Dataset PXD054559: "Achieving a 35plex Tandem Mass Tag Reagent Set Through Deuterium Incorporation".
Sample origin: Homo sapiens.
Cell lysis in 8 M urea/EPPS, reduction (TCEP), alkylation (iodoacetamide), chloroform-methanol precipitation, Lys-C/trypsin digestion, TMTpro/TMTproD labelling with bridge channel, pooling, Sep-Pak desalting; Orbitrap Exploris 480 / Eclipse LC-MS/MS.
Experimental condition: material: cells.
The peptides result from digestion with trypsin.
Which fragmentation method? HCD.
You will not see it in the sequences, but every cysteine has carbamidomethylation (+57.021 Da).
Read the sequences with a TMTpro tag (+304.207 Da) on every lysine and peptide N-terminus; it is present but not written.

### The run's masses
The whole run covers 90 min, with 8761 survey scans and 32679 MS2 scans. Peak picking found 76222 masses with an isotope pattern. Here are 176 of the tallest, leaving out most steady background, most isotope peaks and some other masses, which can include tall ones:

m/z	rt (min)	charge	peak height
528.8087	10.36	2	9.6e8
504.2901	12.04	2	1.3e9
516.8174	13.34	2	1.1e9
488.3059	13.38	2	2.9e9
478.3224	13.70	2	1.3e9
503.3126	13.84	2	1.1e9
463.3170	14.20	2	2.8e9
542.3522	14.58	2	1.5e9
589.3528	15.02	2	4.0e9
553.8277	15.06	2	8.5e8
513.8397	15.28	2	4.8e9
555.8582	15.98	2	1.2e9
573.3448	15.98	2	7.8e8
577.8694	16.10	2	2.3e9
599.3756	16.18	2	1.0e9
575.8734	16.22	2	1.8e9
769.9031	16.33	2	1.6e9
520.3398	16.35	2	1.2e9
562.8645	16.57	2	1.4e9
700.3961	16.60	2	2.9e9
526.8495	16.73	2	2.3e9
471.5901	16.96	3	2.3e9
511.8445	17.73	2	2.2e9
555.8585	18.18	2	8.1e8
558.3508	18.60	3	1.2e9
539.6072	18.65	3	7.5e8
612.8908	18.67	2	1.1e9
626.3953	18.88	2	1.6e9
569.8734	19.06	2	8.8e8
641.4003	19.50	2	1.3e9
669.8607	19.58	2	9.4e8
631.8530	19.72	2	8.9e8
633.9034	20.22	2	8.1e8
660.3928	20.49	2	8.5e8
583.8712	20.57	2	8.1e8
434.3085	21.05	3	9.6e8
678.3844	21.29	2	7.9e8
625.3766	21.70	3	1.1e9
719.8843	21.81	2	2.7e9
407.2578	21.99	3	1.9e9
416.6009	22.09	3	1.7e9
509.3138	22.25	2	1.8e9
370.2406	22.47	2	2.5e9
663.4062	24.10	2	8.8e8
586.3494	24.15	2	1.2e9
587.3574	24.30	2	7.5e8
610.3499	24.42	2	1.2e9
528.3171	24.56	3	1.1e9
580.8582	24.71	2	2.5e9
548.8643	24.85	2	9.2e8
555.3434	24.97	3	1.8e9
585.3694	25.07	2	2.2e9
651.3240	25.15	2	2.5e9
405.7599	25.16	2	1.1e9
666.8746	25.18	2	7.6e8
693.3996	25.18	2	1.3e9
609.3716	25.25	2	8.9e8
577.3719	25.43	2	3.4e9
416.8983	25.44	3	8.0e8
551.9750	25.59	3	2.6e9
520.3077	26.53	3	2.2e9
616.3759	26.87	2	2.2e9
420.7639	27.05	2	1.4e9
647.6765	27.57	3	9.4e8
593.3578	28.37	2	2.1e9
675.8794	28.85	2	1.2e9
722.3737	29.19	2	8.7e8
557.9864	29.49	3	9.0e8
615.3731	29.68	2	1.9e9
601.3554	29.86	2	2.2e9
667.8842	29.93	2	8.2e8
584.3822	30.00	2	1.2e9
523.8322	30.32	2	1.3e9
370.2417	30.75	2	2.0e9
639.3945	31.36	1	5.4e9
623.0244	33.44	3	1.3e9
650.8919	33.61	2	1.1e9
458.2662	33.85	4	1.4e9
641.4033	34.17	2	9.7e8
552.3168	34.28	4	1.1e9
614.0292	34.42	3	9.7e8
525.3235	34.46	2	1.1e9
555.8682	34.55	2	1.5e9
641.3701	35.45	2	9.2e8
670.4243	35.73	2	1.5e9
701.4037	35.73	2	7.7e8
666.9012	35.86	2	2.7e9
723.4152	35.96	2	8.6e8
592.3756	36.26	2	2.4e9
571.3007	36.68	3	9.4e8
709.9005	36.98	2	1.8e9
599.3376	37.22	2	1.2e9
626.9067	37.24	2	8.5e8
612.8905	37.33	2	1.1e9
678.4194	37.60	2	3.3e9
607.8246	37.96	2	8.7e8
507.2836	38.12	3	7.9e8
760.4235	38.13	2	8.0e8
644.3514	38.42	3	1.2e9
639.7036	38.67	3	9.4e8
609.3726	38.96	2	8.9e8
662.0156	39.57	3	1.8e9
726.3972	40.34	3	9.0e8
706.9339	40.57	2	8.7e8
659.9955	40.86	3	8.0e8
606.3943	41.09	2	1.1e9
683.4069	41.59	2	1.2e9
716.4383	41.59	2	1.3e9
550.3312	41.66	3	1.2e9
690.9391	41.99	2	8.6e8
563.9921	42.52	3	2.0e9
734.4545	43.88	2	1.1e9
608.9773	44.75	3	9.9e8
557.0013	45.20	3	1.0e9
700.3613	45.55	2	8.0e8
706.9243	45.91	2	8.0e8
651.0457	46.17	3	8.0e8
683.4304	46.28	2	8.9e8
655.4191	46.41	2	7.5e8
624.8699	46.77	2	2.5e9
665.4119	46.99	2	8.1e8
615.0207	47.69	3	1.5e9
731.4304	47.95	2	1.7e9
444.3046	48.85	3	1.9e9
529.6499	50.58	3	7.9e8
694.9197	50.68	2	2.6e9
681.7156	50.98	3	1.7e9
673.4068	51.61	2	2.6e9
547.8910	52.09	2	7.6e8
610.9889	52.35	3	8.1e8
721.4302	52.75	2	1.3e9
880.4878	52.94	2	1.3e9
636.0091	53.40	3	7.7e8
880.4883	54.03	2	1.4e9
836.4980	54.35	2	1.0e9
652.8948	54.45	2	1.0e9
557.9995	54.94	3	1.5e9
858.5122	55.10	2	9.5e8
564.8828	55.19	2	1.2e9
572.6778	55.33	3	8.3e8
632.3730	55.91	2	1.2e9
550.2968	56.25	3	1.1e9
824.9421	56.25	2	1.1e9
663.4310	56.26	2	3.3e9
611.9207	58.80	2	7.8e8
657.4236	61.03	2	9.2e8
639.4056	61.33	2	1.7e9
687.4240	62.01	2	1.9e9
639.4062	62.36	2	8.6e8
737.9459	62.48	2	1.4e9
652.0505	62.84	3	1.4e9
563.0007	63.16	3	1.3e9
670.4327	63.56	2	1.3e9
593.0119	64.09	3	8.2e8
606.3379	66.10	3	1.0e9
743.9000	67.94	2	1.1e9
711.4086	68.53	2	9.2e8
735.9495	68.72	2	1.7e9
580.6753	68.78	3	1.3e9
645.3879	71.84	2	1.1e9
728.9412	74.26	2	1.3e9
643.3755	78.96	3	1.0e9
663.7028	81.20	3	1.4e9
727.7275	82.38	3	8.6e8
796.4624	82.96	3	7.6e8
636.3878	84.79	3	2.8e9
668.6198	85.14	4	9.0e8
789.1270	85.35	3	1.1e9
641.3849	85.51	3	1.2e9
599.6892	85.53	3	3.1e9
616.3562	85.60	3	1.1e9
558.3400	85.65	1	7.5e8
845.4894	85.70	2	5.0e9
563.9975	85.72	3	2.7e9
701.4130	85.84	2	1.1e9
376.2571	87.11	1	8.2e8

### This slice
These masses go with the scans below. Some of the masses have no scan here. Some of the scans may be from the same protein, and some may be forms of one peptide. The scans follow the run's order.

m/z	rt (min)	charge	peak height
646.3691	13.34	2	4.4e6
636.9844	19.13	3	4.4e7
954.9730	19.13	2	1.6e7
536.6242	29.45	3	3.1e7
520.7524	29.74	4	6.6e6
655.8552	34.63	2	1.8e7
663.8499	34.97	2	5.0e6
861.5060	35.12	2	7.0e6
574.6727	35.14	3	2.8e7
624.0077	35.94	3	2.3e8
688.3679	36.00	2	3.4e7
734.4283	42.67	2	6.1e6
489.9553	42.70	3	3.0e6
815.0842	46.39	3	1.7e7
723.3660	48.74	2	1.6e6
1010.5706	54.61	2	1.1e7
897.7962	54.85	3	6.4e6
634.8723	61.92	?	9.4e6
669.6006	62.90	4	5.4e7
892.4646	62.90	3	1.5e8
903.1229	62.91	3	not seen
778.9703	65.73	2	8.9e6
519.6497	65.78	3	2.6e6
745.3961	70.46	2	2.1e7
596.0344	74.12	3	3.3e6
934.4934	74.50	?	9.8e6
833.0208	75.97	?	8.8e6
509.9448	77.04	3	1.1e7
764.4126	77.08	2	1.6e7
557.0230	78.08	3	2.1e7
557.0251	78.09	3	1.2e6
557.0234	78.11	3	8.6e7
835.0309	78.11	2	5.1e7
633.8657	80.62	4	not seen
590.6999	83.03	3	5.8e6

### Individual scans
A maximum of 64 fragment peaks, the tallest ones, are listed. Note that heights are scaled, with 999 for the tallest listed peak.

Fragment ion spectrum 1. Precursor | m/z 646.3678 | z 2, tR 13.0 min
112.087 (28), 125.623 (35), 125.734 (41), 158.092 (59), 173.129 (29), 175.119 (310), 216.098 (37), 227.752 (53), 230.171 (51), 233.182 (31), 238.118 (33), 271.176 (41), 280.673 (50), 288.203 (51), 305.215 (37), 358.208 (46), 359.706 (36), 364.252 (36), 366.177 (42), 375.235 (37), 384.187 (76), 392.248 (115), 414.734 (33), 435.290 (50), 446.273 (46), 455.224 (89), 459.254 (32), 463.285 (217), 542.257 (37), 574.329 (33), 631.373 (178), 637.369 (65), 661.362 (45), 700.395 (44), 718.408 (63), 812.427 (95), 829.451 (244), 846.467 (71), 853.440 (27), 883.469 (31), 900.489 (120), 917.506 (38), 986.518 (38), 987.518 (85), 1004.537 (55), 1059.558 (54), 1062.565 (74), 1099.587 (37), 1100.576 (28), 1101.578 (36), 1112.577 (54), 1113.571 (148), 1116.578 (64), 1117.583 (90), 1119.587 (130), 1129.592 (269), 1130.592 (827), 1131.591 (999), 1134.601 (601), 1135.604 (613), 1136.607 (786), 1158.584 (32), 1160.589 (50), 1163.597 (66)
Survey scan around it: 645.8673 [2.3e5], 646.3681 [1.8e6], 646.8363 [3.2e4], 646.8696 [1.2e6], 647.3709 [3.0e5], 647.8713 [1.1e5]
Fragment annotation: {"175.119": "y1 +R", "288.203": "y2 +L", "375.235": "y3 +S", "446.273": "y4 +A", "574.329": "y5 +Q", "661.362": "y6 +S", "829.451": "y8 +PA", "900.489": "y9 +A", "392.248": "b1 +S", "463.285": "b2 +A", "631.373": "b4 +PA", "718.408": "b5 +S", "846.467": "b6 +Q", "917.506": "b7 +A", "1004.537": "b8 +S", "158.092": "y1-NH3", "271.176": "y2-NH3", "358.208": "y3-NH3", "812.427": "y8-NH3", "883.469": "y9-NH3", "700.395": "b5-H2O", "986.518": "b8-H2O", "364.252": "a1", "435.290": "a2", "637.369": "p-H2O 2+", "384.187": "internal-PASQ", "455.224": "internal-PASQA", "542.257": "internal-PASQAS", "112.087": "imm R-NH3", "305.215": "tag ion"}
Putative peptide: SAPASQASLR
Posterior probability: 99%

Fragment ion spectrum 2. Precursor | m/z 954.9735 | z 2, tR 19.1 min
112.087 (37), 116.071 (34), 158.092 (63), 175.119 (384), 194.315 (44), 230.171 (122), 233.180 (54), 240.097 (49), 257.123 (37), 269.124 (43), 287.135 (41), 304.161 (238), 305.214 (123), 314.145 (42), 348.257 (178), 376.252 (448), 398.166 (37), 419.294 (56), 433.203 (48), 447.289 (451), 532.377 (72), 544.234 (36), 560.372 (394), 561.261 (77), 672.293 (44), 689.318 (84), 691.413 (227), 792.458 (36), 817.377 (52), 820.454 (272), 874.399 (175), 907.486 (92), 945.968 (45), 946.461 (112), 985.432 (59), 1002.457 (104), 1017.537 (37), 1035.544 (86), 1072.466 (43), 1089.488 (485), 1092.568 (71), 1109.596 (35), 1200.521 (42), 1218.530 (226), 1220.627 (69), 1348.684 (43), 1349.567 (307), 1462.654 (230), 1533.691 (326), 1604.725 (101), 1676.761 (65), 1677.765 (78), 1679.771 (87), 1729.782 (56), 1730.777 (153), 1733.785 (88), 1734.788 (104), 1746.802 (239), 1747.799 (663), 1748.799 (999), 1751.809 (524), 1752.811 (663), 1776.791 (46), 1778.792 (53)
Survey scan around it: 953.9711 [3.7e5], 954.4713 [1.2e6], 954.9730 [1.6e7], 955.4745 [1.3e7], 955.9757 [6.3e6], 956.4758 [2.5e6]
Fragment annotation: {"175.119": "y1 +R", "304.161": "y2 +E", "433.203": "y3 +E", "561.261": "y4 +Q", "689.318": "y5 +Q", "817.377": "y6 +Q", "874.399": "y7 +G", "1002.457": "y8 +Q", "1089.488": "y9 +S", "1218.530": "y10 +E", "1349.567": "y11 +M", "1462.654": "y12 +L", "1533.691": "y13 +A", "376.252": "b1 +A", "447.289": "b2 +A", "560.372": "b3 +L", "691.413": "b4 +M", "820.454": "b5 +E", "907.486": "b6 +S", "1035.544": "b7 +Q", "1092.568": "b8 +G", "1220.627": "b9 +Q", "1348.684": "b10 +Q", "158.092": "y1-NH3", "287.135": "y2-NH3", "544.234": "y4-NH3", "672.293": "y5-NH3", "985.432": "y8-NH3", "1072.466": "y9-NH3", "1200.521": "y10-H2O", "1017.537": "b7-H2O", "348.257": "a1", "419.294": "a2", "532.377": "a3", "792.458": "a5", "945.968": "p-H2O 2+", "946.461": "p-NH3 2+", "257.123": "internal-QQ", "314.145": "internal-QGQ", "112.087": "imm R-NH3", "305.214": "tag ion"}
Putative peptide: AALMESQGQQQEER
Posterior probability: 99%

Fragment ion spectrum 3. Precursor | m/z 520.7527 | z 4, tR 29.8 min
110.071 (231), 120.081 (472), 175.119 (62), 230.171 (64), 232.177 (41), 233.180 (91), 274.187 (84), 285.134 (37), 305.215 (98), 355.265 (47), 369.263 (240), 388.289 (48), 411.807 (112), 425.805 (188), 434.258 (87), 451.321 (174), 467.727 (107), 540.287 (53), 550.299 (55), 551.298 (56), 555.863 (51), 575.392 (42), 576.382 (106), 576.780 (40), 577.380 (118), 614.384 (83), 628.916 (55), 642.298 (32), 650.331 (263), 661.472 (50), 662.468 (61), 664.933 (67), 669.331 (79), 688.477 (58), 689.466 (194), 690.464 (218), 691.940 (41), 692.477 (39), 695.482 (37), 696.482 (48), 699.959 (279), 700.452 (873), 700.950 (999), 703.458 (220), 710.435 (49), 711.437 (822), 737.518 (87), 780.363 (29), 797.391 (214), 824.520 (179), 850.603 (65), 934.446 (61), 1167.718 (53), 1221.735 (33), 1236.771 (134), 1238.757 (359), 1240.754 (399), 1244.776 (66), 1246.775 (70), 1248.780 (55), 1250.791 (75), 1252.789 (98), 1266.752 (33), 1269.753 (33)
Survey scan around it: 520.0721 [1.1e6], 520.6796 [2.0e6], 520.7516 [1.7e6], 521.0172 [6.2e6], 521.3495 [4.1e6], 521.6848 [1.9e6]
Fragment annotation: {"175.119": "y1 +R", "274.187": "y2 +V", "540.287": "y4 +HE", "669.331": "y5 +E", "934.446": "y7 +HQ", "467.727": "y7 2+", "576.780": "y9 2+ +AF", "434.258": "b1 +E", "650.331": "b3 +TD", "797.391": "b4 +F", "780.363": "y6-NH3", "110.071": "imm H", "120.081": "imm F", "305.215": "tag ion"}
Putative peptide: ETDFMAFHQEHEVR
Posterior probability: 99%

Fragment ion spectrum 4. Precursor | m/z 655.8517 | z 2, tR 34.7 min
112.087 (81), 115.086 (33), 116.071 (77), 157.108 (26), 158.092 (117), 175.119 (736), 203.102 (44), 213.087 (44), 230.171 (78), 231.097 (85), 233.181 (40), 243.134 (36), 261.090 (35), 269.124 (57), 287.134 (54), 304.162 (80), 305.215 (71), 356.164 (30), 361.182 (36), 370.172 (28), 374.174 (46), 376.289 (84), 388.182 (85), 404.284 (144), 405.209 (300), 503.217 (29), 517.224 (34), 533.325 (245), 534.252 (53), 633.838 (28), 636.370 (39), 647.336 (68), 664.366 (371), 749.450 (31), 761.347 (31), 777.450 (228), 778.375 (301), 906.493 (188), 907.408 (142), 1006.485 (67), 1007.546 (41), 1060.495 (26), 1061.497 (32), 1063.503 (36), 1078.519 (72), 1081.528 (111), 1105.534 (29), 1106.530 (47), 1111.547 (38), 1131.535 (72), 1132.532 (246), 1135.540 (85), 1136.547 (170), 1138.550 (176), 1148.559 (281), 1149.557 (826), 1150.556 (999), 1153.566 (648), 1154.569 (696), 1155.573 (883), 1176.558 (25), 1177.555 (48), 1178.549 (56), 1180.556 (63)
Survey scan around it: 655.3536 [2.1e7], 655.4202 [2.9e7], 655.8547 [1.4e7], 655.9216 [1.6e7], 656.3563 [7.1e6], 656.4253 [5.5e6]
Fragment annotation: {"175.119": "y1 +R", "304.162": "y2 +E", "405.209": "y3 +T", "534.252": "y4 +E", "647.336": "y5 +L", "778.375": "y6 +M", "404.284": "b1 +V", "533.325": "b2 +E", "664.366": "b3 +M", "777.450": "b4 +L", "906.493": "b5 +E", "1007.546": "b6 +T", "157.108": "y1-H2O", "158.092": "y1-NH3", "287.134": "y2-NH3", "388.182": "y3-NH3", "517.224": "y4-NH3", "761.347": "y6-NH3", "376.289": "a1", "636.370": "a3", "749.450": "a4", "356.164": "internal-EML-H2O", "374.174": "internal-EML", "503.217": "internal-EMLE", "112.087": "imm R-NH3", "305.215": "tag ion"}
Putative peptide: VEMLETER
Posterior probability: 99%

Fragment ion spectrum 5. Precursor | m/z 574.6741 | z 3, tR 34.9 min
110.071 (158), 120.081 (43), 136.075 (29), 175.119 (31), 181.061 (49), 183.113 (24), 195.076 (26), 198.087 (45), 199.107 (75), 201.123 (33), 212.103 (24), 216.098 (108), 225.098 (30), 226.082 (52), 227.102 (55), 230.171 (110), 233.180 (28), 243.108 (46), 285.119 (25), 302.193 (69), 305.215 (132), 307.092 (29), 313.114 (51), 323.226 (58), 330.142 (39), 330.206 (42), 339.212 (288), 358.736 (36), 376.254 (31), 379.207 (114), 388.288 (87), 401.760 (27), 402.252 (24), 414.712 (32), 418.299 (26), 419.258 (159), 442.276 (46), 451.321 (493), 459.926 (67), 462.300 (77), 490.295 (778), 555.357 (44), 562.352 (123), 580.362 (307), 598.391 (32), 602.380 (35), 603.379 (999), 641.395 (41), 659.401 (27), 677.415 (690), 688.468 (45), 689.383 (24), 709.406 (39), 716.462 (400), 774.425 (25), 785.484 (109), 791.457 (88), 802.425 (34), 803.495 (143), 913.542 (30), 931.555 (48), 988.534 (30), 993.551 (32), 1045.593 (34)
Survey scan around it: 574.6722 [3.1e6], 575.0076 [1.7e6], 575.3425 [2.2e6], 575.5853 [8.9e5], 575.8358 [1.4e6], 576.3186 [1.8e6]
Fragment annotation: {"451.321": "y1 +K", "580.362": "y2 +E", "677.415": "y3 +P", "339.212": "y3 2+", "791.457": "y4 +N", "419.258": "b1 +N", "490.295": "b2 +A", "603.379": "b3 +L", "716.462": "b4 +L", "803.495": "b5 +S", "931.555": "b6 +Q", "1045.593": "b7 +N", "562.352": "y2-H2O", "659.401": "y3-H2O", "330.206": "y3-H2O 2+", "774.425": "y4-NH3", "988.534": "y6-H2O", "785.484": "b5-H2O", "913.542": "b6-H2O", "462.300": "a2", "688.468": "a4", "183.113": "internal-LS-H2O", "198.087": "internal-SQ-H2O", "199.107": "internal-PE-CO", "201.123": "internal-LS", "212.103": "internal-NP", "216.098": "internal-SQ", "227.102": "internal-PE", "243.108": "internal-QN", "330.142": "internal-SQN", "305.215": "tag ion"}
Putative peptide: NALLSQNPEK
Posterior probability: 99%

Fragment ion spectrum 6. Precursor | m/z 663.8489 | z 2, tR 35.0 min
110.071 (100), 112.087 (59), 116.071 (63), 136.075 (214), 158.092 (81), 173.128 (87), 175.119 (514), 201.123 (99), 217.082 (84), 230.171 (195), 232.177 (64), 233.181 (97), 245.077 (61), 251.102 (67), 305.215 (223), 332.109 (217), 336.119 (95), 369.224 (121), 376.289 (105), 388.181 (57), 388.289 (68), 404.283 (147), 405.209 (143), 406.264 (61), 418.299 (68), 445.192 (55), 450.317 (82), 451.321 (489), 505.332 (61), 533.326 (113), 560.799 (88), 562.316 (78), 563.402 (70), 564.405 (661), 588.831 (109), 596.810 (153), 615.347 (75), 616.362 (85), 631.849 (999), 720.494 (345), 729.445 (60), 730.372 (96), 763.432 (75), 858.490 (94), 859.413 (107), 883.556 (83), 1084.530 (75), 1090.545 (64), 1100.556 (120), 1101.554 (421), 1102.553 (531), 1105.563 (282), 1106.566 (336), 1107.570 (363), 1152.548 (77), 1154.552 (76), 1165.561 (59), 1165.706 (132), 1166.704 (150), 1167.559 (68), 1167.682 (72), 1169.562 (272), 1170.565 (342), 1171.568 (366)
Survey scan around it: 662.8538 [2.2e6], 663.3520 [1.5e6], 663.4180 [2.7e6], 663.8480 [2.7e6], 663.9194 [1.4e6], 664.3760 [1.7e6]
Against scan 4, the neutral mass is about 15.99 Da heavier. Shared peaks include that scan's b1, b2, y1 and y3.
Fragment annotation: {"175.119": "y1 +R", "405.209": "y3 +TE", "404.283": "b1 +V", "533.326": "b2 +E", "158.092": "y1-NH3", "388.181": "y3-NH3", "730.372": "y6-CH4SO", "859.413": "y7-CH4SO", "616.362": "b3-CH4SO", "729.445": "b4-CH4SO", "858.490": "b5-CH4SO", "376.289": "a1", "505.332": "a2", "631.849": "p-CH4SO 2+", "112.087": "imm R-NH3", "305.215": "tag ion"}
Putative peptide: VEM(ox)LETER
Posterior probability: 90%

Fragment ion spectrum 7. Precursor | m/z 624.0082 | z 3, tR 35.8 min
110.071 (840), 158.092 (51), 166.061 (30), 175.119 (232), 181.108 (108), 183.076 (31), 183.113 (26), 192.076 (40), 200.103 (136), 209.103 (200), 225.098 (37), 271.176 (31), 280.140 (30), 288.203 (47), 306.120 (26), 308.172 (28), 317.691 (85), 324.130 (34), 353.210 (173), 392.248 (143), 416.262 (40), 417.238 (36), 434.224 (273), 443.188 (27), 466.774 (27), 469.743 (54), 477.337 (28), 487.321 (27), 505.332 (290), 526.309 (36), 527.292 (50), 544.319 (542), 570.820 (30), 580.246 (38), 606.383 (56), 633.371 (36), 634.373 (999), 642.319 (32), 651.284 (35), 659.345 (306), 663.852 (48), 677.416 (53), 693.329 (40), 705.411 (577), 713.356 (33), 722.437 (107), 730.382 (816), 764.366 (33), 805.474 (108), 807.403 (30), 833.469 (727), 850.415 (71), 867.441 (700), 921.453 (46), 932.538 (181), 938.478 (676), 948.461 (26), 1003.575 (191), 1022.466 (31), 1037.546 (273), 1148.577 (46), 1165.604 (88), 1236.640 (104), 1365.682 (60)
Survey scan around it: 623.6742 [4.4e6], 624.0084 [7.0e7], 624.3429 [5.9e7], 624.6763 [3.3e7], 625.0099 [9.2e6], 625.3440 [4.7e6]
Fragment annotation: {"175.119": "y1 +R", "288.203": "y2 +L", "416.262": "y3 +Q", "544.319": "y4 +Q", "659.345": "y5 +D", "730.382": "y6 +A", "867.441": "y7 +H", "434.224": "y7 2+", "938.478": "y8 +A", "469.743": "y8 2+", "1037.546": "y9 +V", "1165.604": "y10 +Q", "1236.640": "y11 +A", "1365.682": "y12 +E", "392.248": "b1 +S", "505.332": "b2 +L", "634.373": "b3 +E", "705.411": "b4 +A", "833.469": "b5 +Q", "932.538": "b6 +V", "1003.575": "b7 +A", "570.820": "b8 2+ +H", "663.852": "b10 2+ +AD", "158.092": "y1-NH3", "271.176": "y2-NH3", "526.309": "y4-H2O", "527.292": "y4-NH3", "642.319": "y5-NH3", "713.356": "y6-NH3", "850.415": "y7-NH3", "921.453": "y8-NH3", "1148.577": "y10-NH3", "487.321": "b2-H2O", "477.337": "a2", "606.383": "a3", "677.416": "a4", "805.474": "a5", "181.108": "internal-AH-CO", "200.103": "internal-AQ", "209.103": "internal-AH", "280.140": "internal-AHA", "308.172": "internal-VAH", "324.130": "internal-HAD", "443.188": "internal-ADQQ", "110.071": "imm H"}
Putative peptide: SLEAQVAHADQQLR
Posterior probability: 99%

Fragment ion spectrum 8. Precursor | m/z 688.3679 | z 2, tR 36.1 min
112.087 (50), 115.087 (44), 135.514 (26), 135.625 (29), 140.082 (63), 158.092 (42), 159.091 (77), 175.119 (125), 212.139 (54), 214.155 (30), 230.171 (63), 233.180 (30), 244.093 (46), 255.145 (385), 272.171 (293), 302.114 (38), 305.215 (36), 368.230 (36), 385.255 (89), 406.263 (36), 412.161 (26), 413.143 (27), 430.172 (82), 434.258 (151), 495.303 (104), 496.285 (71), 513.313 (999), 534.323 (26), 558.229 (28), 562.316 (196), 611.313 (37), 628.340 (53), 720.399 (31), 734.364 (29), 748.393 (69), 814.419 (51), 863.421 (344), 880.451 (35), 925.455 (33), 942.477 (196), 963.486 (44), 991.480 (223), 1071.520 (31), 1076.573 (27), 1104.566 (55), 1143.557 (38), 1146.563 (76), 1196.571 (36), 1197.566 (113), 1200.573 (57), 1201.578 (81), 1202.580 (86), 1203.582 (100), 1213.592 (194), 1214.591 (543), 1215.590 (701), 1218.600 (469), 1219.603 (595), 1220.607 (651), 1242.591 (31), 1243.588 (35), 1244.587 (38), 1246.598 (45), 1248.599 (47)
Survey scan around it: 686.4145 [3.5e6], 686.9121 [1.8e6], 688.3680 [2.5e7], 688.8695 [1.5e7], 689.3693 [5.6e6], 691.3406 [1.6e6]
Fragment annotation: {"175.119": "y1 +R", "272.171": "y2 +P", "385.255": "y3 +L", "513.313": "y4 +Q", "628.340": "y5 +D", "814.419": "y6 +W", "942.477": "y7 +Q", "434.258": "b1 +E", "562.316": "b2 +Q", "748.393": "b3 +W", "863.421": "b4 +D", "991.480": "b5 +Q", "1104.566": "b6 +L", "158.092": "y1-NH3", "255.145": "y2-NH3", "368.230": "y3-NH3", "495.303": "y4-H2O", "496.285": "y4-NH3", "611.313": "y5-NH3", "925.455": "y7-NH3", "406.263": "a1", "534.323": "a2", "720.399": "a3", "963.486": "a5", "1076.573": "a6", "244.093": "internal-DQ", "302.114": "internal-WD", "430.172": "internal-QWD", "558.229": "internal-QWDQ", "112.087": "imm R-NH3", "159.091": "imm W", "305.215": "tag ion"}
Putative peptide: EQWDQLPR
Posterior probability: 99%

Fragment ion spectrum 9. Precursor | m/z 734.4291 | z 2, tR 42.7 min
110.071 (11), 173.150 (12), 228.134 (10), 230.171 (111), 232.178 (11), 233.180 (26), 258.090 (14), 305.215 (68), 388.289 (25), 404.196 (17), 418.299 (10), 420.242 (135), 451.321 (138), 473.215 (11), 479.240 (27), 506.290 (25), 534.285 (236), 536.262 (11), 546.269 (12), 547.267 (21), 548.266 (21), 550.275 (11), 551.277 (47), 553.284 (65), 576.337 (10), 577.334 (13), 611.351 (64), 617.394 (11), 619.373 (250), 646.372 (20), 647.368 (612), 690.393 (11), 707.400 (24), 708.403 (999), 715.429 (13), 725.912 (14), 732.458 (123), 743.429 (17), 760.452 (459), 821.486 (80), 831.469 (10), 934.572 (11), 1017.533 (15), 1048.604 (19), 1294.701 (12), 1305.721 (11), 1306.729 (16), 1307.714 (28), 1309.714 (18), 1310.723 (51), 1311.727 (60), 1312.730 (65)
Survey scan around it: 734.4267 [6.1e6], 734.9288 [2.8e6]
Fragment annotation: {"451.321": "y1 +K", "611.351": "y2 +C", "708.403": "y3 +P", "821.486": "y4 +I", "934.572": "y5 +L", "1048.604": "y6 +N", "420.242": "b1 +D", "534.285": "b2 +N", "647.368": "b3 +L", "760.452": "b4 +I", "1017.533": "b6 +PC", "690.393": "y3-H2O", "743.429": "b4-NH3", "506.290": "a2", "619.373": "a3", "732.458": "a4", "725.912": "p-NH3 2+", "228.134": "internal-NL", "258.090": "internal-PC", "305.215": "tag ion"}
Putative peptide: DNLIPCK
Posterior probability: 99%

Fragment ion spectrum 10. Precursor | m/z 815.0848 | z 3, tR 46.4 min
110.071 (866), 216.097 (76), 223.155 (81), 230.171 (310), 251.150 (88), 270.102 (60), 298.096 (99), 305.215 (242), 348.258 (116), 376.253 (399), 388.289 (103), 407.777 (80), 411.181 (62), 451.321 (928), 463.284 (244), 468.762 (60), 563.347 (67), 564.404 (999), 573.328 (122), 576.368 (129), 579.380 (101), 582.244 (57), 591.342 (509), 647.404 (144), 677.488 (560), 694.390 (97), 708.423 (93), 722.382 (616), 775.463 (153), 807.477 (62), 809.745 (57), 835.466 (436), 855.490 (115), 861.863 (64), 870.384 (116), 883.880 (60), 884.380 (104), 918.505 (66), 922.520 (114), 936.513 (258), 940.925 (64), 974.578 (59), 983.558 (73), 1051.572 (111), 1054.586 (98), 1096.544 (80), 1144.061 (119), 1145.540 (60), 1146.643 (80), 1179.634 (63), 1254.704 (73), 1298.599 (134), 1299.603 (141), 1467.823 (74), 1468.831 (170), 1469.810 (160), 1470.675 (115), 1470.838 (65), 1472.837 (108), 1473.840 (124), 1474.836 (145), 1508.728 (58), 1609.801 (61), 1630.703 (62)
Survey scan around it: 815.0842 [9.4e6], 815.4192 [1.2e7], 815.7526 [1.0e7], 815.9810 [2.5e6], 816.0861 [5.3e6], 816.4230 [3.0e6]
Fragment annotation: nothing assigned
Putative peptide: unknown

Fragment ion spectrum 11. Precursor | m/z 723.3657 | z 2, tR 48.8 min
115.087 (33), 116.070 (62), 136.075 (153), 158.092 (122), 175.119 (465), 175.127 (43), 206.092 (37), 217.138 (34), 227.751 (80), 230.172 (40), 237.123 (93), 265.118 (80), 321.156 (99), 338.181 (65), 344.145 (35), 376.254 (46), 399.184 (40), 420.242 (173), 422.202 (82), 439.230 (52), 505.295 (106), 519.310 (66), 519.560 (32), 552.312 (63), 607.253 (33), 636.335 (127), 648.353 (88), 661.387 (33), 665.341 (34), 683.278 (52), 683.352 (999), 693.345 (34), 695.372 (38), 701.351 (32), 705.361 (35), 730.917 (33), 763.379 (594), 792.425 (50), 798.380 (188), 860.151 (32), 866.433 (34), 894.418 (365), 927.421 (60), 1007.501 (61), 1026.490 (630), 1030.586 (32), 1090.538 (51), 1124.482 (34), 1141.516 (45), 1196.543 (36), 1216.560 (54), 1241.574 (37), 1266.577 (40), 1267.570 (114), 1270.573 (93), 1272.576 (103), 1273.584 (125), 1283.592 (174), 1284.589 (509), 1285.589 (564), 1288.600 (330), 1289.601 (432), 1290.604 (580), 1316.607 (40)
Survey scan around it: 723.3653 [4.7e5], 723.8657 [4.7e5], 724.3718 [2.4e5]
Fragment annotation: {"175.119": "y1 +R", "338.181": "y2 +Y", "439.230": "y3 +T", "552.312": "y4 +I", "683.352": "y5 +M", "798.380": "y6 +D", "927.421": "y7 +E", "1026.490": "y8 +V", "420.242": "b1 +D", "519.310": "b2 +V", "648.353": "b3 +E", "763.379": "b4 +D", "894.418": "b5 +M", "1007.501": "b6 +I", "158.092": "y1-NH3", "321.156": "y2-NH3", "422.202": "y3-NH3", "665.341": "y5-H2O", "1090.538": "b7-H2O", "237.123": "internal-TY-CO", "265.118": "internal-TY", "344.145": "internal-VED", "136.075": "imm Y"}
Putative peptide: DVEDMITYR
Posterior probability: 99%

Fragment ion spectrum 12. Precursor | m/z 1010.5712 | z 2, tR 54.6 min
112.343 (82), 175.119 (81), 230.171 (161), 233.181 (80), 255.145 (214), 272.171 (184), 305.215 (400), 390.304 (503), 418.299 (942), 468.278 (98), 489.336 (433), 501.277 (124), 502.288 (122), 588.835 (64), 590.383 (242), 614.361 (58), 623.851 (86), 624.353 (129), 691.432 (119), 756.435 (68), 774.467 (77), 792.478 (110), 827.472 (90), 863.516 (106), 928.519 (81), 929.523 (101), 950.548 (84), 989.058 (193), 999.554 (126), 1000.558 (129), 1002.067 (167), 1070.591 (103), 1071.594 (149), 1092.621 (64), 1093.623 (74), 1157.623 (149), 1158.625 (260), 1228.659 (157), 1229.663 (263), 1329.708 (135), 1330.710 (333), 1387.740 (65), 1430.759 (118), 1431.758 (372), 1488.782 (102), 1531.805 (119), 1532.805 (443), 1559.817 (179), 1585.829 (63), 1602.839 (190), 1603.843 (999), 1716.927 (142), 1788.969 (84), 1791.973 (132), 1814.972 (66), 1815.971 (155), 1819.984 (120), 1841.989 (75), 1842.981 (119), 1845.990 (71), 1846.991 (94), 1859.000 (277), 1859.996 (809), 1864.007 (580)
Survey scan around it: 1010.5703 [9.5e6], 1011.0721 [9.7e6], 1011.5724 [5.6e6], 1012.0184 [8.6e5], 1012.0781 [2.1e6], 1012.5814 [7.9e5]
Fragment annotation: {"175.119": "y1 +R", "272.171": "y2 +P", "501.277": "y5 +GAT", "614.361": "y6 +I", "756.435": "y8 +AA", "827.472": "y9 +A", "928.519": "y10 +T", "999.554": "y11 +A", "1070.591": "y12 +A", "1157.623": "y13 +S", "1228.659": "y14 +A", "1329.708": "y15 +T", "1430.759": "y16 +T", "1531.805": "y17 +T", "1602.839": "y18 +A", "418.299": "b1 +I", "489.336": "b2 +A", "590.383": "b3 +T", "691.432": "b4 +T", "792.478": "b5 +T", "863.516": "b6 +A", "950.548": "b7 +S", "1092.621": "b9 +AA", "255.145": "y2-NH3", "1585.829": "y18-NH3", "774.467": "b5-H2O", "390.304": "a1", "1002.067": "p-NH3 2+", "305.215": "tag ion", "1000.558": "y11 13C", "1093.623": "b9 13C"}
Putative peptide: IATTTASAATAAAIGATPR
Posterior probability: 99%

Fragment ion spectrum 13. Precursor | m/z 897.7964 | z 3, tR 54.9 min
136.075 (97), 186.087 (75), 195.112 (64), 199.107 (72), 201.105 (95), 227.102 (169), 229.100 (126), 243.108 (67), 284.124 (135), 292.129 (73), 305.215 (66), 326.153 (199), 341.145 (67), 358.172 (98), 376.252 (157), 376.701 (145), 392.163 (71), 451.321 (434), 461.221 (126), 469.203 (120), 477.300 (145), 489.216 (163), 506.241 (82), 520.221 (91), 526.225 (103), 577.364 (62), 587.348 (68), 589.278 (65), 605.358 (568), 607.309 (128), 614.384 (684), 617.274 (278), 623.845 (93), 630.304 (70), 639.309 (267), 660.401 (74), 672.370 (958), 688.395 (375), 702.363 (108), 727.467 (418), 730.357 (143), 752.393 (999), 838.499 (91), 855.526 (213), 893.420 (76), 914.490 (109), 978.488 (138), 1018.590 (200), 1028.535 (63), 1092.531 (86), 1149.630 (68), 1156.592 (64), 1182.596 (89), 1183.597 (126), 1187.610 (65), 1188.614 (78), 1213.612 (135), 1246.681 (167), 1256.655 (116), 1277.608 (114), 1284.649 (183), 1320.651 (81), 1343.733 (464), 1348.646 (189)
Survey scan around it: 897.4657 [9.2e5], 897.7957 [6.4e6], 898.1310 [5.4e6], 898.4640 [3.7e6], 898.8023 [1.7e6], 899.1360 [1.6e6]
Fragment annotation: {"451.321": "y1 +K", "614.384": "y2 +Y", "727.467": "y3 +L", "855.526": "y4 +Q", "1018.590": "y5 +Y", "1149.630": "y6 +M", "1246.681": "y7 +P", "623.845": "y7 2+", "1343.733": "y8 +P", "672.370": "y8 2+", "376.252": "b1 +A", "477.300": "b2 +T", "605.358": "b3 +Q", "752.393": "b4 +M(ox)", "978.488": "b6 +PE", "1092.531": "b8 +GG", "1277.608": "b10 +QG", "1348.646": "b11 +A", "838.499": "y4-NH3", "587.348": "b3-H2O", "688.395": "b4-CH4SO", "914.490": "b6-CH4SO", "1028.535": "b8-CH4SO", "1156.592": "b9-CH4SO", "1213.612": "b10-CH4SO", "1284.649": "b11-CH4SO", "577.364": "a3", "1320.651": "a11", "186.087": "internal-GQ", "195.112": "internal-PP", "199.107": "internal-PE-CO", "201.105": "internal-PM-CO", "227.102": "internal-PE", "229.100": "internal-PM", "243.108": "internal-GGQ", "284.124": "internal-PEG", "292.129": "internal-YQ", "326.153": "internal-PPM", "341.145": "internal-PEGG", "392.163": "internal-PMY", "469.203": "internal-PEGGQ", "489.216": "internal-PPMY", "520.221": "internal-PMYQ", "526.225": "internal-PEGGQG", "617.274": "internal-PPMYQ", "730.357": "internal-PPMYQL", "136.075": "imm Y", "305.215": "tag ion"}
Putative peptide: ATQM(ox)PEGGQGAPPMYQLYK
Posterior probability: 99%

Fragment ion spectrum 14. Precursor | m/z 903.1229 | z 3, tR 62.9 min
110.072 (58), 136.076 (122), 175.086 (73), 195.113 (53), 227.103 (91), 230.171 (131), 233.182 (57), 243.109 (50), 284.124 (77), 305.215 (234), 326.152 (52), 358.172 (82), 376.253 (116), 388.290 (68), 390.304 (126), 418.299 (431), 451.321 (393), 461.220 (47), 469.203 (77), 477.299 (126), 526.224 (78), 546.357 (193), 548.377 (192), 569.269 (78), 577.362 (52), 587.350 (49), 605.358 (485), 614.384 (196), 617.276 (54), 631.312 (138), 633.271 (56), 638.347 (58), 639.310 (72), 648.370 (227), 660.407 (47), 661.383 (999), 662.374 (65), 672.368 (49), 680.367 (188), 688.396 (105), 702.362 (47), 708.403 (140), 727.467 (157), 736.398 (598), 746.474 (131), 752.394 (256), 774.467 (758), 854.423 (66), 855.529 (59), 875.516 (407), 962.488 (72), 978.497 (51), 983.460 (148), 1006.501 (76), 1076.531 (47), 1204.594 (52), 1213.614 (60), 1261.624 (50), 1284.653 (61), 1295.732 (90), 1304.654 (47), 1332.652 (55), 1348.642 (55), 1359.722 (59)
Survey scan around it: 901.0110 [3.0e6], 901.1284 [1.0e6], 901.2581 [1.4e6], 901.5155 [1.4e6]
Against scan 13, this peptide measures about 15.98 Da heavier. The peaks in common include scan 13's b3, b4, b6, b11, y1, y2, y3 and y4. Shifted by that mass, divided by the ion's charge: scan 13's y8 to 1359.722, y8 2+ to 680.367.
Fragment annotation: {"451.321": "y1 +K", "614.384": "y2 +Y", "727.467": "y3 +L", "855.529": "y4 +Q", "1359.722": "y8", "680.367": "y8 2+", "376.253": "b1 +A", "477.299": "b2 +T", "605.358": "b3 +Q", "752.394": "b4 +M(ox)", "978.497": "b6 +PE", "1348.642": "b11", "1295.732": "y8-CH4SO", "648.370": "y8-CH4SO 2+", "587.350": "b3-H2O", "688.396": "b4-CH4SO", "1213.614": "b10-CH4SO", "1284.653": "b11-CH4SO", "577.362": "a3", "243.109": "internal-GGQ", "284.124": "internal-PEG", "469.203": "internal-PEGGQ", "526.224": "internal-PEGGQG", "633.271": "internal-PPM(ox)YQ", "136.076": "imm Y", "305.215": "tag ion"}
Putative peptide: ATQM(ox)PEGGQGAPPM(ox)YQLYK
Posterior probability: 80%
Alternative assignments: ATQMPEGGQGAP(ox)PM(ox)YQLYK (prob. 5%); ATQMPEGGQGAPP(ox)M(ox)YQLYK (prob. 5%)
Positional isomers that this scan does not fully resolve.

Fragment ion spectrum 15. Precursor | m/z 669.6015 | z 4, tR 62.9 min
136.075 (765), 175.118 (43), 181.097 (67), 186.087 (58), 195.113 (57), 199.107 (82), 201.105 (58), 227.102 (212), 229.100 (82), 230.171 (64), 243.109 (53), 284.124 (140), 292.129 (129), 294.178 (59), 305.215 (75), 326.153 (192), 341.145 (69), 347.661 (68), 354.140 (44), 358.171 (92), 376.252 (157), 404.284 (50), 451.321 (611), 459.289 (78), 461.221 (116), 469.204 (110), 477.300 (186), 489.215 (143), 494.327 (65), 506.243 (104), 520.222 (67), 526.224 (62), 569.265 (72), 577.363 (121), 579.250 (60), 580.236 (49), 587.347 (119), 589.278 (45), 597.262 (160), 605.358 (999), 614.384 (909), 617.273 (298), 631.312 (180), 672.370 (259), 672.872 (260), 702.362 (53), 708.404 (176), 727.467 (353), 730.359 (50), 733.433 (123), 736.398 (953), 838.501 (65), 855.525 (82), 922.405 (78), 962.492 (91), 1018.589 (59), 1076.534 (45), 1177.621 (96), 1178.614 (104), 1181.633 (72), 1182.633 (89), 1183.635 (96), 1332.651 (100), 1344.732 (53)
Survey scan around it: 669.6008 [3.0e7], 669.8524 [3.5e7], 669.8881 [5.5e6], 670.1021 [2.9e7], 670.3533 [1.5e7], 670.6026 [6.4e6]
Relative to scan 13, this peptide measures about 15.99 Da lighter. Shared peaks include that scan's b2, b3, y1, y2, y3, y4, y5 and y8 2+. Shifted by that mass: scan 13's b4 to 736.398, b6 to 962.492, b8 to 1076.534, b11 to 1332.651.
Fragment annotation: {"451.321": "y1 +K", "614.384": "y2 +Y", "727.467": "y3 +L", "855.525": "y4 +Q", "1018.589": "y5 +Y", "672.370": "y8 2+ +PPM", "376.252": "b1 +A", "477.300": "b2 +T", "605.358": "b3 +Q", "736.398": "b4 +M", "962.492": "b6 +PE", "1076.534": "b8 +GG", "1332.651": "b11 +QGA", "838.501": "y4-NH3", "459.289": "b2-H2O", "587.347": "b3-H2O", "577.363": "a3", "708.404": "a4", "186.087": "internal-GQ", "195.113": "internal-PP", "199.107": "internal-PE-CO", "201.105": "internal-MP-CO", "227.102": "internal-PE", "229.100": "internal-MP", "243.109": "internal-GGQ", "284.124": "internal-PEG", "292.129": "internal-YQ", "326.153": "internal-PPM", "341.145": "internal-PEGG", "469.204": "internal-PEGGQ", "489.215": "internal-PPMY", "520.222": "internal-PMYQ", "526.224": "internal-PEGGQG", "617.273": "internal-PPMYQ", "730.359": "internal-PPMYQL", "136.075": "imm Y", "305.215": "tag ion", "672.872": "y8 2+ 13C"}
Putative peptide: ATQMPEGGQGAPPMYQLYK
Posterior probability: 99%

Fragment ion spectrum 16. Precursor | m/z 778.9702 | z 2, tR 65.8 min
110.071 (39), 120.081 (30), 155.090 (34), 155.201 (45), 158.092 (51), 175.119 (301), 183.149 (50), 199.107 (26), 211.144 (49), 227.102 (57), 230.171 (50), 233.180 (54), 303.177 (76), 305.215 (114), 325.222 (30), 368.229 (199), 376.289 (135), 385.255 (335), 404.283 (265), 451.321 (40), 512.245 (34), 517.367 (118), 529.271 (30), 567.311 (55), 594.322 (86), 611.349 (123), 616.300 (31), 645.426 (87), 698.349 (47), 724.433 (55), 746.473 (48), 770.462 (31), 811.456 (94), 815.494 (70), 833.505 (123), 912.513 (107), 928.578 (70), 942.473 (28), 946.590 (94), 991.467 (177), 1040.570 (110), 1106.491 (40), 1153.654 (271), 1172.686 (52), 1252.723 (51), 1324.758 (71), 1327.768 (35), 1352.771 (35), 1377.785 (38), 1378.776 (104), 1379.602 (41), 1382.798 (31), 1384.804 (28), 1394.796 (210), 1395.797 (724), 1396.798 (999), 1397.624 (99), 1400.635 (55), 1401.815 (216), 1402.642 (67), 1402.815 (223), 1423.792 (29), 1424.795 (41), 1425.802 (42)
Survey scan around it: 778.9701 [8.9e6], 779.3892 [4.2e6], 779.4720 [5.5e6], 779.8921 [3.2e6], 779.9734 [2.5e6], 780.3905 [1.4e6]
Fragment annotation: {"175.119": "y1 +R", "385.255": "y3 +PL", "611.349": "y5 +PE", "724.433": "y6 +L", "811.456": "y7 +S", "912.513": "y8 +T", "1040.570": "y9 +Q", "1153.654": "y10 +L", "404.283": "b1 +V", "517.367": "b2 +L", "645.426": "b3 +Q", "746.473": "b4 +T", "833.505": "b5 +S", "946.590": "b6 +L", "1172.686": "b8 +PE", "158.092": "y1-NH3", "368.229": "y3-NH3", "594.322": "y5-NH3", "815.494": "b5-H2O", "928.578": "b6-H2O", "1252.723": "b9-NH3", "376.289": "a1", "770.462": "p-NH3 2+", "183.149": "internal-LP-CO", "199.107": "internal-PE-CO", "211.144": "internal-LP", "227.102": "internal-PE", "305.215": "tag ion"}
Putative peptide: VLQTSLPEPLR
Posterior probability: 99%
Probable co-eluting peptide: FDMLMSPEGAR [z=2] - y3 303.177, y5 529.271, b2 567.311, y6 616.300, b3 698.349, b5 942.473, y9 991.467, y10 1106.491

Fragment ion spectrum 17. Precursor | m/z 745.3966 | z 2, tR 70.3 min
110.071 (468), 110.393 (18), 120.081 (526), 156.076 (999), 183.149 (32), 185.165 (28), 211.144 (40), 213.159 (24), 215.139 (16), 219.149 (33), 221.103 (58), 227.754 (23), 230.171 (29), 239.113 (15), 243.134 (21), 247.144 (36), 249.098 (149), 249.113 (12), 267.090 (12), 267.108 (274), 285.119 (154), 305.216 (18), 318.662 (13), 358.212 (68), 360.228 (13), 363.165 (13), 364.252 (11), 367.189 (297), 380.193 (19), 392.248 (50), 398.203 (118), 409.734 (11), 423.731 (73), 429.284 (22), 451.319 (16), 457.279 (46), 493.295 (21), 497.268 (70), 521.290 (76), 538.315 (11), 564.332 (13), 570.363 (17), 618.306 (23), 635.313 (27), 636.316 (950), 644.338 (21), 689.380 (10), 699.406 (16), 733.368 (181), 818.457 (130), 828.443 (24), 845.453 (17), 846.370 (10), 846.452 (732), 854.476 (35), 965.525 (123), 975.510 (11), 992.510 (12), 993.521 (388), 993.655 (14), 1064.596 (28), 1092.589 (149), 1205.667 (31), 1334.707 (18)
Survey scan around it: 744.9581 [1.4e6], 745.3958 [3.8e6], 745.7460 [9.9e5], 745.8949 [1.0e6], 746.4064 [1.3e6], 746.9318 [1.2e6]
Fragment annotation: {"156.076": "y1 +H", "285.119": "y2 +E", "398.203": "y3 +L", "497.268": "y4 +V", "644.338": "y5 +F", "854.476": "y7 +PL", "392.248": "b1 +S", "521.290": "b2 +E", "636.316": "b3 +D", "733.368": "b4 +P", "846.452": "b5 +L", "993.521": "b6 +F", "1092.589": "b7 +V", "1205.667": "b8 +L", "1334.707": "b9 +E", "267.108": "y2-H2O", "380.193": "y3-H2O", "618.306": "b3-H2O", "828.443": "b5-H2O", "975.510": "b6-H2O", "364.252": "a1", "493.295": "a2", "818.457": "a5", "965.525": "a6", "1064.596": "a7", "183.149": "internal-PL-CO", "185.165": "internal-VL-CO", "211.144": "internal-PL", "213.159": "internal-VL", "215.139": "internal-LE-CO", "219.149": "internal-FV-CO", "243.134": "internal-LE", "247.144": "internal-FV", "358.212": "internal-PLF", "360.228": "internal-LFV", "457.279": "internal-PLFV", "570.363": "internal-PLFVL", "699.406": "internal-PLFVLE", "110.071": "imm H", "120.081": "imm F", "305.216": "tag ion"}
Putative peptide: SEDPLFVLEH
Posterior probability: 99%

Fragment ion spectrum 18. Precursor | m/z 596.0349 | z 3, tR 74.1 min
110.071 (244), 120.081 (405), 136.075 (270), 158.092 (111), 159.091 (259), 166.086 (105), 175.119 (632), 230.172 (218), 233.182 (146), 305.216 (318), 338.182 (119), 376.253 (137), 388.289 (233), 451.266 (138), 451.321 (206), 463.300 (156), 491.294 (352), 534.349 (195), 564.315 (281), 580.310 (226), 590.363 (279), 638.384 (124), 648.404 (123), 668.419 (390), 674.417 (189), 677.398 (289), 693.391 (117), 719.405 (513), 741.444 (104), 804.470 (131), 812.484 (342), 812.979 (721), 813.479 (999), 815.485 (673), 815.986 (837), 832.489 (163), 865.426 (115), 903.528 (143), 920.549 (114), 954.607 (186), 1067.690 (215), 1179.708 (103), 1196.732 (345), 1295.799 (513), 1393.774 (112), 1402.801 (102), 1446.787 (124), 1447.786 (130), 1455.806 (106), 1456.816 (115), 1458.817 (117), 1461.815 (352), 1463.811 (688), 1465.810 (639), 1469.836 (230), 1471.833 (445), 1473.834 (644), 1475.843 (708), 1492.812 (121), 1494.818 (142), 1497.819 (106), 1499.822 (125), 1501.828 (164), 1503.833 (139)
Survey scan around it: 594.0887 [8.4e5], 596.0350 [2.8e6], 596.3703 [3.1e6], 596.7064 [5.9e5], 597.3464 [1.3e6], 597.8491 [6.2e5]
Fragment annotation: {"175.119": "y1 +R", "338.182": "y2 +Y", "451.266": "y3 +L", "954.607": "y5 +AK", "1067.690": "y6 +L", "534.349": "y6 2+", "1196.732": "y7 +E", "1295.799": "y8 +V", "648.404": "y8 2+", "491.294": "b1 +W", "590.363": "b2 +V", "719.405": "b3 +E", "832.489": "b4 +L", "903.528": "b5 +A", "668.419": "b6 2+ +K", "158.092": "y1-NH3", "1179.708": "y7-NH3", "463.300": "a1", "136.075": "imm Y", "159.091": "imm W", "305.216": "tag ion"}
Putative peptide: WVELAKLYR
Posterior probability: 99%

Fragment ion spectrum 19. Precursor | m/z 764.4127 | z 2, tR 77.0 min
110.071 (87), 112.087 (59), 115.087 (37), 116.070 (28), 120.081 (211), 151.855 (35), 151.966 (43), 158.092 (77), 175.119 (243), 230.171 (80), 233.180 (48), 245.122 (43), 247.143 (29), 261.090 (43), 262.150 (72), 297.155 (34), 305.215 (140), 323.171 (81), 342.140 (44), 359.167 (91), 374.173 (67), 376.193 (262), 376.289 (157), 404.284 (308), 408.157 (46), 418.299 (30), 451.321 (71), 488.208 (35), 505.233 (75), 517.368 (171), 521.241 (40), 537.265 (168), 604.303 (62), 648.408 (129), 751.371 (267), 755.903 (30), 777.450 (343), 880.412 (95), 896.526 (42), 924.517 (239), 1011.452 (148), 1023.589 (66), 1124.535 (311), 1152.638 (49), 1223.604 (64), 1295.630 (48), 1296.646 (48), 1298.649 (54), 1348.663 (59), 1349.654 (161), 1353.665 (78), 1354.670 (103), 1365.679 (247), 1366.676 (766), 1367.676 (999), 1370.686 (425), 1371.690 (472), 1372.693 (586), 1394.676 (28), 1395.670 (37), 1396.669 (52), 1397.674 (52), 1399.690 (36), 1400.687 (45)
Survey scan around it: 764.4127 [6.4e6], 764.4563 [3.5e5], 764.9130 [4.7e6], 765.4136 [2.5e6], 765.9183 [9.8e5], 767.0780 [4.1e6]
Fragment annotation: {"175.119": "y1 +R", "262.150": "y2 +S", "376.193": "y3 +N", "505.233": "y4 +E", "604.303": "y5 +V", "751.371": "y6 +F", "880.412": "y7 +E", "1011.452": "y8 +M", "1124.535": "y9 +L", "404.284": "b1 +V", "517.368": "b2 +L", "648.408": "b3 +M", "777.450": "b4 +E", "924.517": "b5 +F", "1023.589": "b6 +V", "1152.638": "b7 +E", "158.092": "y1-NH3", "245.122": "y2-NH3", "359.167": "y3-NH3", "488.208": "y4-NH3", "376.289": "a1", "896.526": "a5", "755.903": "p-NH3 2+", "374.173": "internal-LME", "408.157": "internal-MEF", "521.241": "internal-LMEF", "112.087": "imm R-NH3", "120.081": "imm F", "305.215": "tag ion"}
Putative peptide: VLMEFVENSR
Posterior probability: 99%

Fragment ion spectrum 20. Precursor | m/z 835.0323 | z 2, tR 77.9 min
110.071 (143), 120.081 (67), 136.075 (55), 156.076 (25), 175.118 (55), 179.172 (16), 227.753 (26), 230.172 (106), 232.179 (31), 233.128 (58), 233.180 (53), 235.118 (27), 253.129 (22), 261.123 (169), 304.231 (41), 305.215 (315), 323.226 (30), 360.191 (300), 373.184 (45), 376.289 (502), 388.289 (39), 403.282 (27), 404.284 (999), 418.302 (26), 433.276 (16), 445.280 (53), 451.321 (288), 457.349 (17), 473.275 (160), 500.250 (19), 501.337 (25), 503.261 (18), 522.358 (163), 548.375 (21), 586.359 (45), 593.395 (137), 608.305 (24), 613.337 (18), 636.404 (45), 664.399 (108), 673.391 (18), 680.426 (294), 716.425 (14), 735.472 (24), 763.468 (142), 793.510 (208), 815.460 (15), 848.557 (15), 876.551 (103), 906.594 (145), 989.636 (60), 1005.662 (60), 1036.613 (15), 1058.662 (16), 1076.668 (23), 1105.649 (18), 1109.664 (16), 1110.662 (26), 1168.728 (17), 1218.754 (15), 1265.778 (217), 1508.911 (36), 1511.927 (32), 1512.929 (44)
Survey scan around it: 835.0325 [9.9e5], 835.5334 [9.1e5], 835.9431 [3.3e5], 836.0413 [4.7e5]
Fragment annotation: {"451.321": "y1 +K", "522.358": "y2 +A", "593.395": "y3 +A", "680.426": "y4 +S", "793.510": "y5 +I", "906.594": "y6 +I", "1005.662": "y7 +V", "1168.728": "y8 +Y", "1265.778": "y9 +P", "404.284": "b1 +V", "501.337": "b2 +P", "664.399": "b3 +Y", "763.468": "b4 +V", "876.551": "b5 +I", "989.636": "b6 +I", "1076.668": "b7 +S", "1058.662": "b7-H2O", "376.289": "a1", "636.404": "a3", "735.472": "a4", "848.557": "a5", "233.128": "internal-PY-CO", "261.123": "internal-PY", "360.191": "internal-PYV", "473.275": "internal-PYVI", "586.359": "internal-PYVII", "673.391": "internal-PYVIIS", "136.075": "imm Y", "305.215": "tag ion"}
Putative peptide: VPYVIISAAK
Posterior probability: 99%

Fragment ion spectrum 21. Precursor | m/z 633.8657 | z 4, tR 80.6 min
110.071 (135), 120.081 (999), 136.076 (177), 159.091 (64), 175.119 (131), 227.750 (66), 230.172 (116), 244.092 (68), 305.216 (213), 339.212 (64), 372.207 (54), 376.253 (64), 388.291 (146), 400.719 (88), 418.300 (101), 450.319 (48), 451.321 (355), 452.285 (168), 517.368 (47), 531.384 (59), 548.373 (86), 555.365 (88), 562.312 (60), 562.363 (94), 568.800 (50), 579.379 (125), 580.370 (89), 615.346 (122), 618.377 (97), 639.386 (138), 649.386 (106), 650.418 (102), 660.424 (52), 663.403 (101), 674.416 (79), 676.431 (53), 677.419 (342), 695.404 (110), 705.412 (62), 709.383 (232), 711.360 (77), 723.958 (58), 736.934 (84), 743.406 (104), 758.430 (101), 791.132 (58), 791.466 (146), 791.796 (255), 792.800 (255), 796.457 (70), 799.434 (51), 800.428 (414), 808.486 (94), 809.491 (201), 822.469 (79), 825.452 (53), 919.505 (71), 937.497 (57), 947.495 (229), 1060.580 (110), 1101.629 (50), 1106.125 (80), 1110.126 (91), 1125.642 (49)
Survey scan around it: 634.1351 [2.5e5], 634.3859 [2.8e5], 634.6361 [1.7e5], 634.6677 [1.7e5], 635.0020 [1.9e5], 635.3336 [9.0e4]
Fragment annotation: {"451.321": "y1 +K", "580.370": "y2 +E", "677.419": "y3 +P", "339.212": "y3 2+", "555.365": "y4 2+ +K", "663.403": "y6 2+ +SE", "736.934": "y7 2+ +F", "452.285": "b1 +F", "615.346": "b2 +Y", "743.406": "b3 +Q", "800.428": "b4 +G", "947.495": "b5 +F", "1060.580": "b6 +L", "919.505": "b10-H2O 2+", "649.386": "internal-SEK", "796.457": "internal-FSEK", "120.081": "imm F", "136.076": "imm Y", "305.216": "tag ion"}
Putative peptide: FYQGFLFSEKPEK
Posterior probability: 99%

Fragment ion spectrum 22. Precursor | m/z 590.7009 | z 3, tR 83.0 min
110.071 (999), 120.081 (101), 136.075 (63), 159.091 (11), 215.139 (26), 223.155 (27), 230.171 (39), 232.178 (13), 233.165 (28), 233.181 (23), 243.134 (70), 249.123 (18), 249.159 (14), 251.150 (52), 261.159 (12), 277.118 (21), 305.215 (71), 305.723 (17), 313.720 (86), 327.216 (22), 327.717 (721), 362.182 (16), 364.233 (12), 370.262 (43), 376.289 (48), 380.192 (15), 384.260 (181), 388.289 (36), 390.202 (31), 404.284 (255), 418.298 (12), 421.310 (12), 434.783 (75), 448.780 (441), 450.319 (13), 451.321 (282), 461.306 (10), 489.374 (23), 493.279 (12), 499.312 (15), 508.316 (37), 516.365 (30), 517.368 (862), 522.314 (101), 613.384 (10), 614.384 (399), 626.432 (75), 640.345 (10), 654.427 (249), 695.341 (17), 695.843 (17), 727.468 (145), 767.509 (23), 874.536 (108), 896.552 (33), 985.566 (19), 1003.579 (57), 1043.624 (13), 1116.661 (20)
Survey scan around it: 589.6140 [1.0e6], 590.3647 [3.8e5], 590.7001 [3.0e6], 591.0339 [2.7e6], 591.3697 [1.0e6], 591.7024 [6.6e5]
Fragment annotation: {"451.321": "y1 +K", "614.384": "y2 +Y", "727.468": "y3 +L", "874.536": "y4 +F", "1003.579": "y5 +E", "1116.661": "y6 +L", "404.284": "b1 +V", "517.368": "b2 +L", "654.427": "b3 +H", "327.717": "b3 2+", "767.509": "b4 +L", "384.260": "b4 2+", "896.552": "b5 +E", "448.780": "b5 2+", "1043.624": "b6 +F", "522.314": "b6 2+", "985.566": "y5-H2O", "376.289": "a1", "489.374": "a2", "626.432": "a3", "215.139": "internal-LE-CO", "223.155": "internal-LH-CO", "233.165": "internal-FL-CO", "243.134": "internal-LE", "249.123": "internal-EF-CO", "251.150": "internal-LH", "261.159": "internal-FL", "277.118": "internal-EF", "362.182": "internal-HLE-H2O", "364.233": "internal-LHL", "380.192": "internal-HLE", "390.202": "internal-LEF", "493.279": "internal-LHLE", "110.071": "imm H", "120.081": "imm F", "136.075": "imm Y", "305.215": "tag ion"}
Putative peptide: VLHLEFLYK
Posterior probability: 99%

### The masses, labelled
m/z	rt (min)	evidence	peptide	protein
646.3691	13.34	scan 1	SAPASQASLR	NUMA1
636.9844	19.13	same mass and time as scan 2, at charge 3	AALMESQGQQQEER	NUMA1
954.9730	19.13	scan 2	AALMESQGQQQEER	NUMA1
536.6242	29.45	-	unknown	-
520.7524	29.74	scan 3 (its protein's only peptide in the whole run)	ETDFMAFHQEHEVR	SUN1 (rests on one peptide)
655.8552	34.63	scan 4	VEMLETER	NUMA1
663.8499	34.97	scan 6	VEM(ox)LETER	NUMA1
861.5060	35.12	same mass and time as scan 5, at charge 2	NALLSQNPEK	MPP1
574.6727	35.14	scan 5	NALLSQNPEK	MPP1
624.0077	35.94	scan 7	SLEAQVAHADQQLR	NUMA1
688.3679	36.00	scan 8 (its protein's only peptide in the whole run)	EQWDQLPR	UBE4B (rests on one peptide)
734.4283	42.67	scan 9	DNLIPCK	MPP1 (or a close relative)
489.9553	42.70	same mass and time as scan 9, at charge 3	DNLIPCK	MPP1 (or a close relative)
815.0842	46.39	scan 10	unknown	-
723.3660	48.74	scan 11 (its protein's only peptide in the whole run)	DVEDMITYR	FPGT (rests on one peptide)
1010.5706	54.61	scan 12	IATTTASAATAAAIGATPR	NUMA1
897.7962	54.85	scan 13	ATQM(ox)PEGGQGAPPMYQLYK	PRKDC
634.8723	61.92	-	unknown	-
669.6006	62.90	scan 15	ATQMPEGGQGAPPMYQLYK	PRKDC
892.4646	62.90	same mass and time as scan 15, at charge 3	ATQMPEGGQGAPPMYQLYK	PRKDC
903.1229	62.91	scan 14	ATQM(ox)PEGGQGAPPM(ox)YQLYK (site uncertain)	PRKDC
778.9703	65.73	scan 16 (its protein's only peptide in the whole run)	VLQTSLPEPLR	ADAM15 (rests on one peptide)
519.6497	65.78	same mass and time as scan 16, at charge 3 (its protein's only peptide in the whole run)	VLQTSLPEPLR	ADAM15 (rests on one peptide)
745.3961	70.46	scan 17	SEDPLFVLEH	POLD1
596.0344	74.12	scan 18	WVELAKLYR	PRKDC
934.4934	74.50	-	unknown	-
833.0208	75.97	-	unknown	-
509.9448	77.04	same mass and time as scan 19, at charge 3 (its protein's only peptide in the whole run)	VLMEFVENSR	SLC44A1 (rests on one peptide)
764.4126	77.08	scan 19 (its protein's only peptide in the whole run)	VLMEFVENSR	SLC44A1 (rests on one peptide)
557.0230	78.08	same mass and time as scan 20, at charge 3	VPYVIISAAK	POLD1
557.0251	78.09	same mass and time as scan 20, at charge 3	VPYVIISAAK	POLD1
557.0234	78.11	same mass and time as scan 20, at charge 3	VPYVIISAAK	POLD1
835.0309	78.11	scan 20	VPYVIISAAK	POLD1
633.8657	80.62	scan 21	FYQGFLFSEKPEK	PRKDC
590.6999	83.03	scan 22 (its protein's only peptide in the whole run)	VLHLEFLYK	MINDY4 (rests on one peptide)

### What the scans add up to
- Scans 1, 2, 4, 6, 7 and 12: 5 peptides of Nuclear mitotic apparatus protein 1 (NUMA1, Q14980). These scans cover residues 436-443, 986-999, 1682-1695, 1840-1849 and 2090-2108 of its 2115 residues.
- Scans 5 and 9: 2 peptides of 55 kDa erythrocyte membrane protein (MPP1, Q00013). These scans cover residues 174-180 and 300-309 of its 466 residues. 1 of the peptides could also come from a close relative.
- Scans 13, 14, 15, 18 and 21: 3 peptides of DNA-dependent protein kinase catalytic subunit (PRKDC, P78527). These scans cover residues 945-963, 1961-1973 and 2923-2931 of its 4128 residues.
- Scans 17 and 20: 2 peptides of DNA polymerase delta catalytic subunit (POLD1, P28340). These scans cover residues 922-931 and 939-948 of its 1107 residues.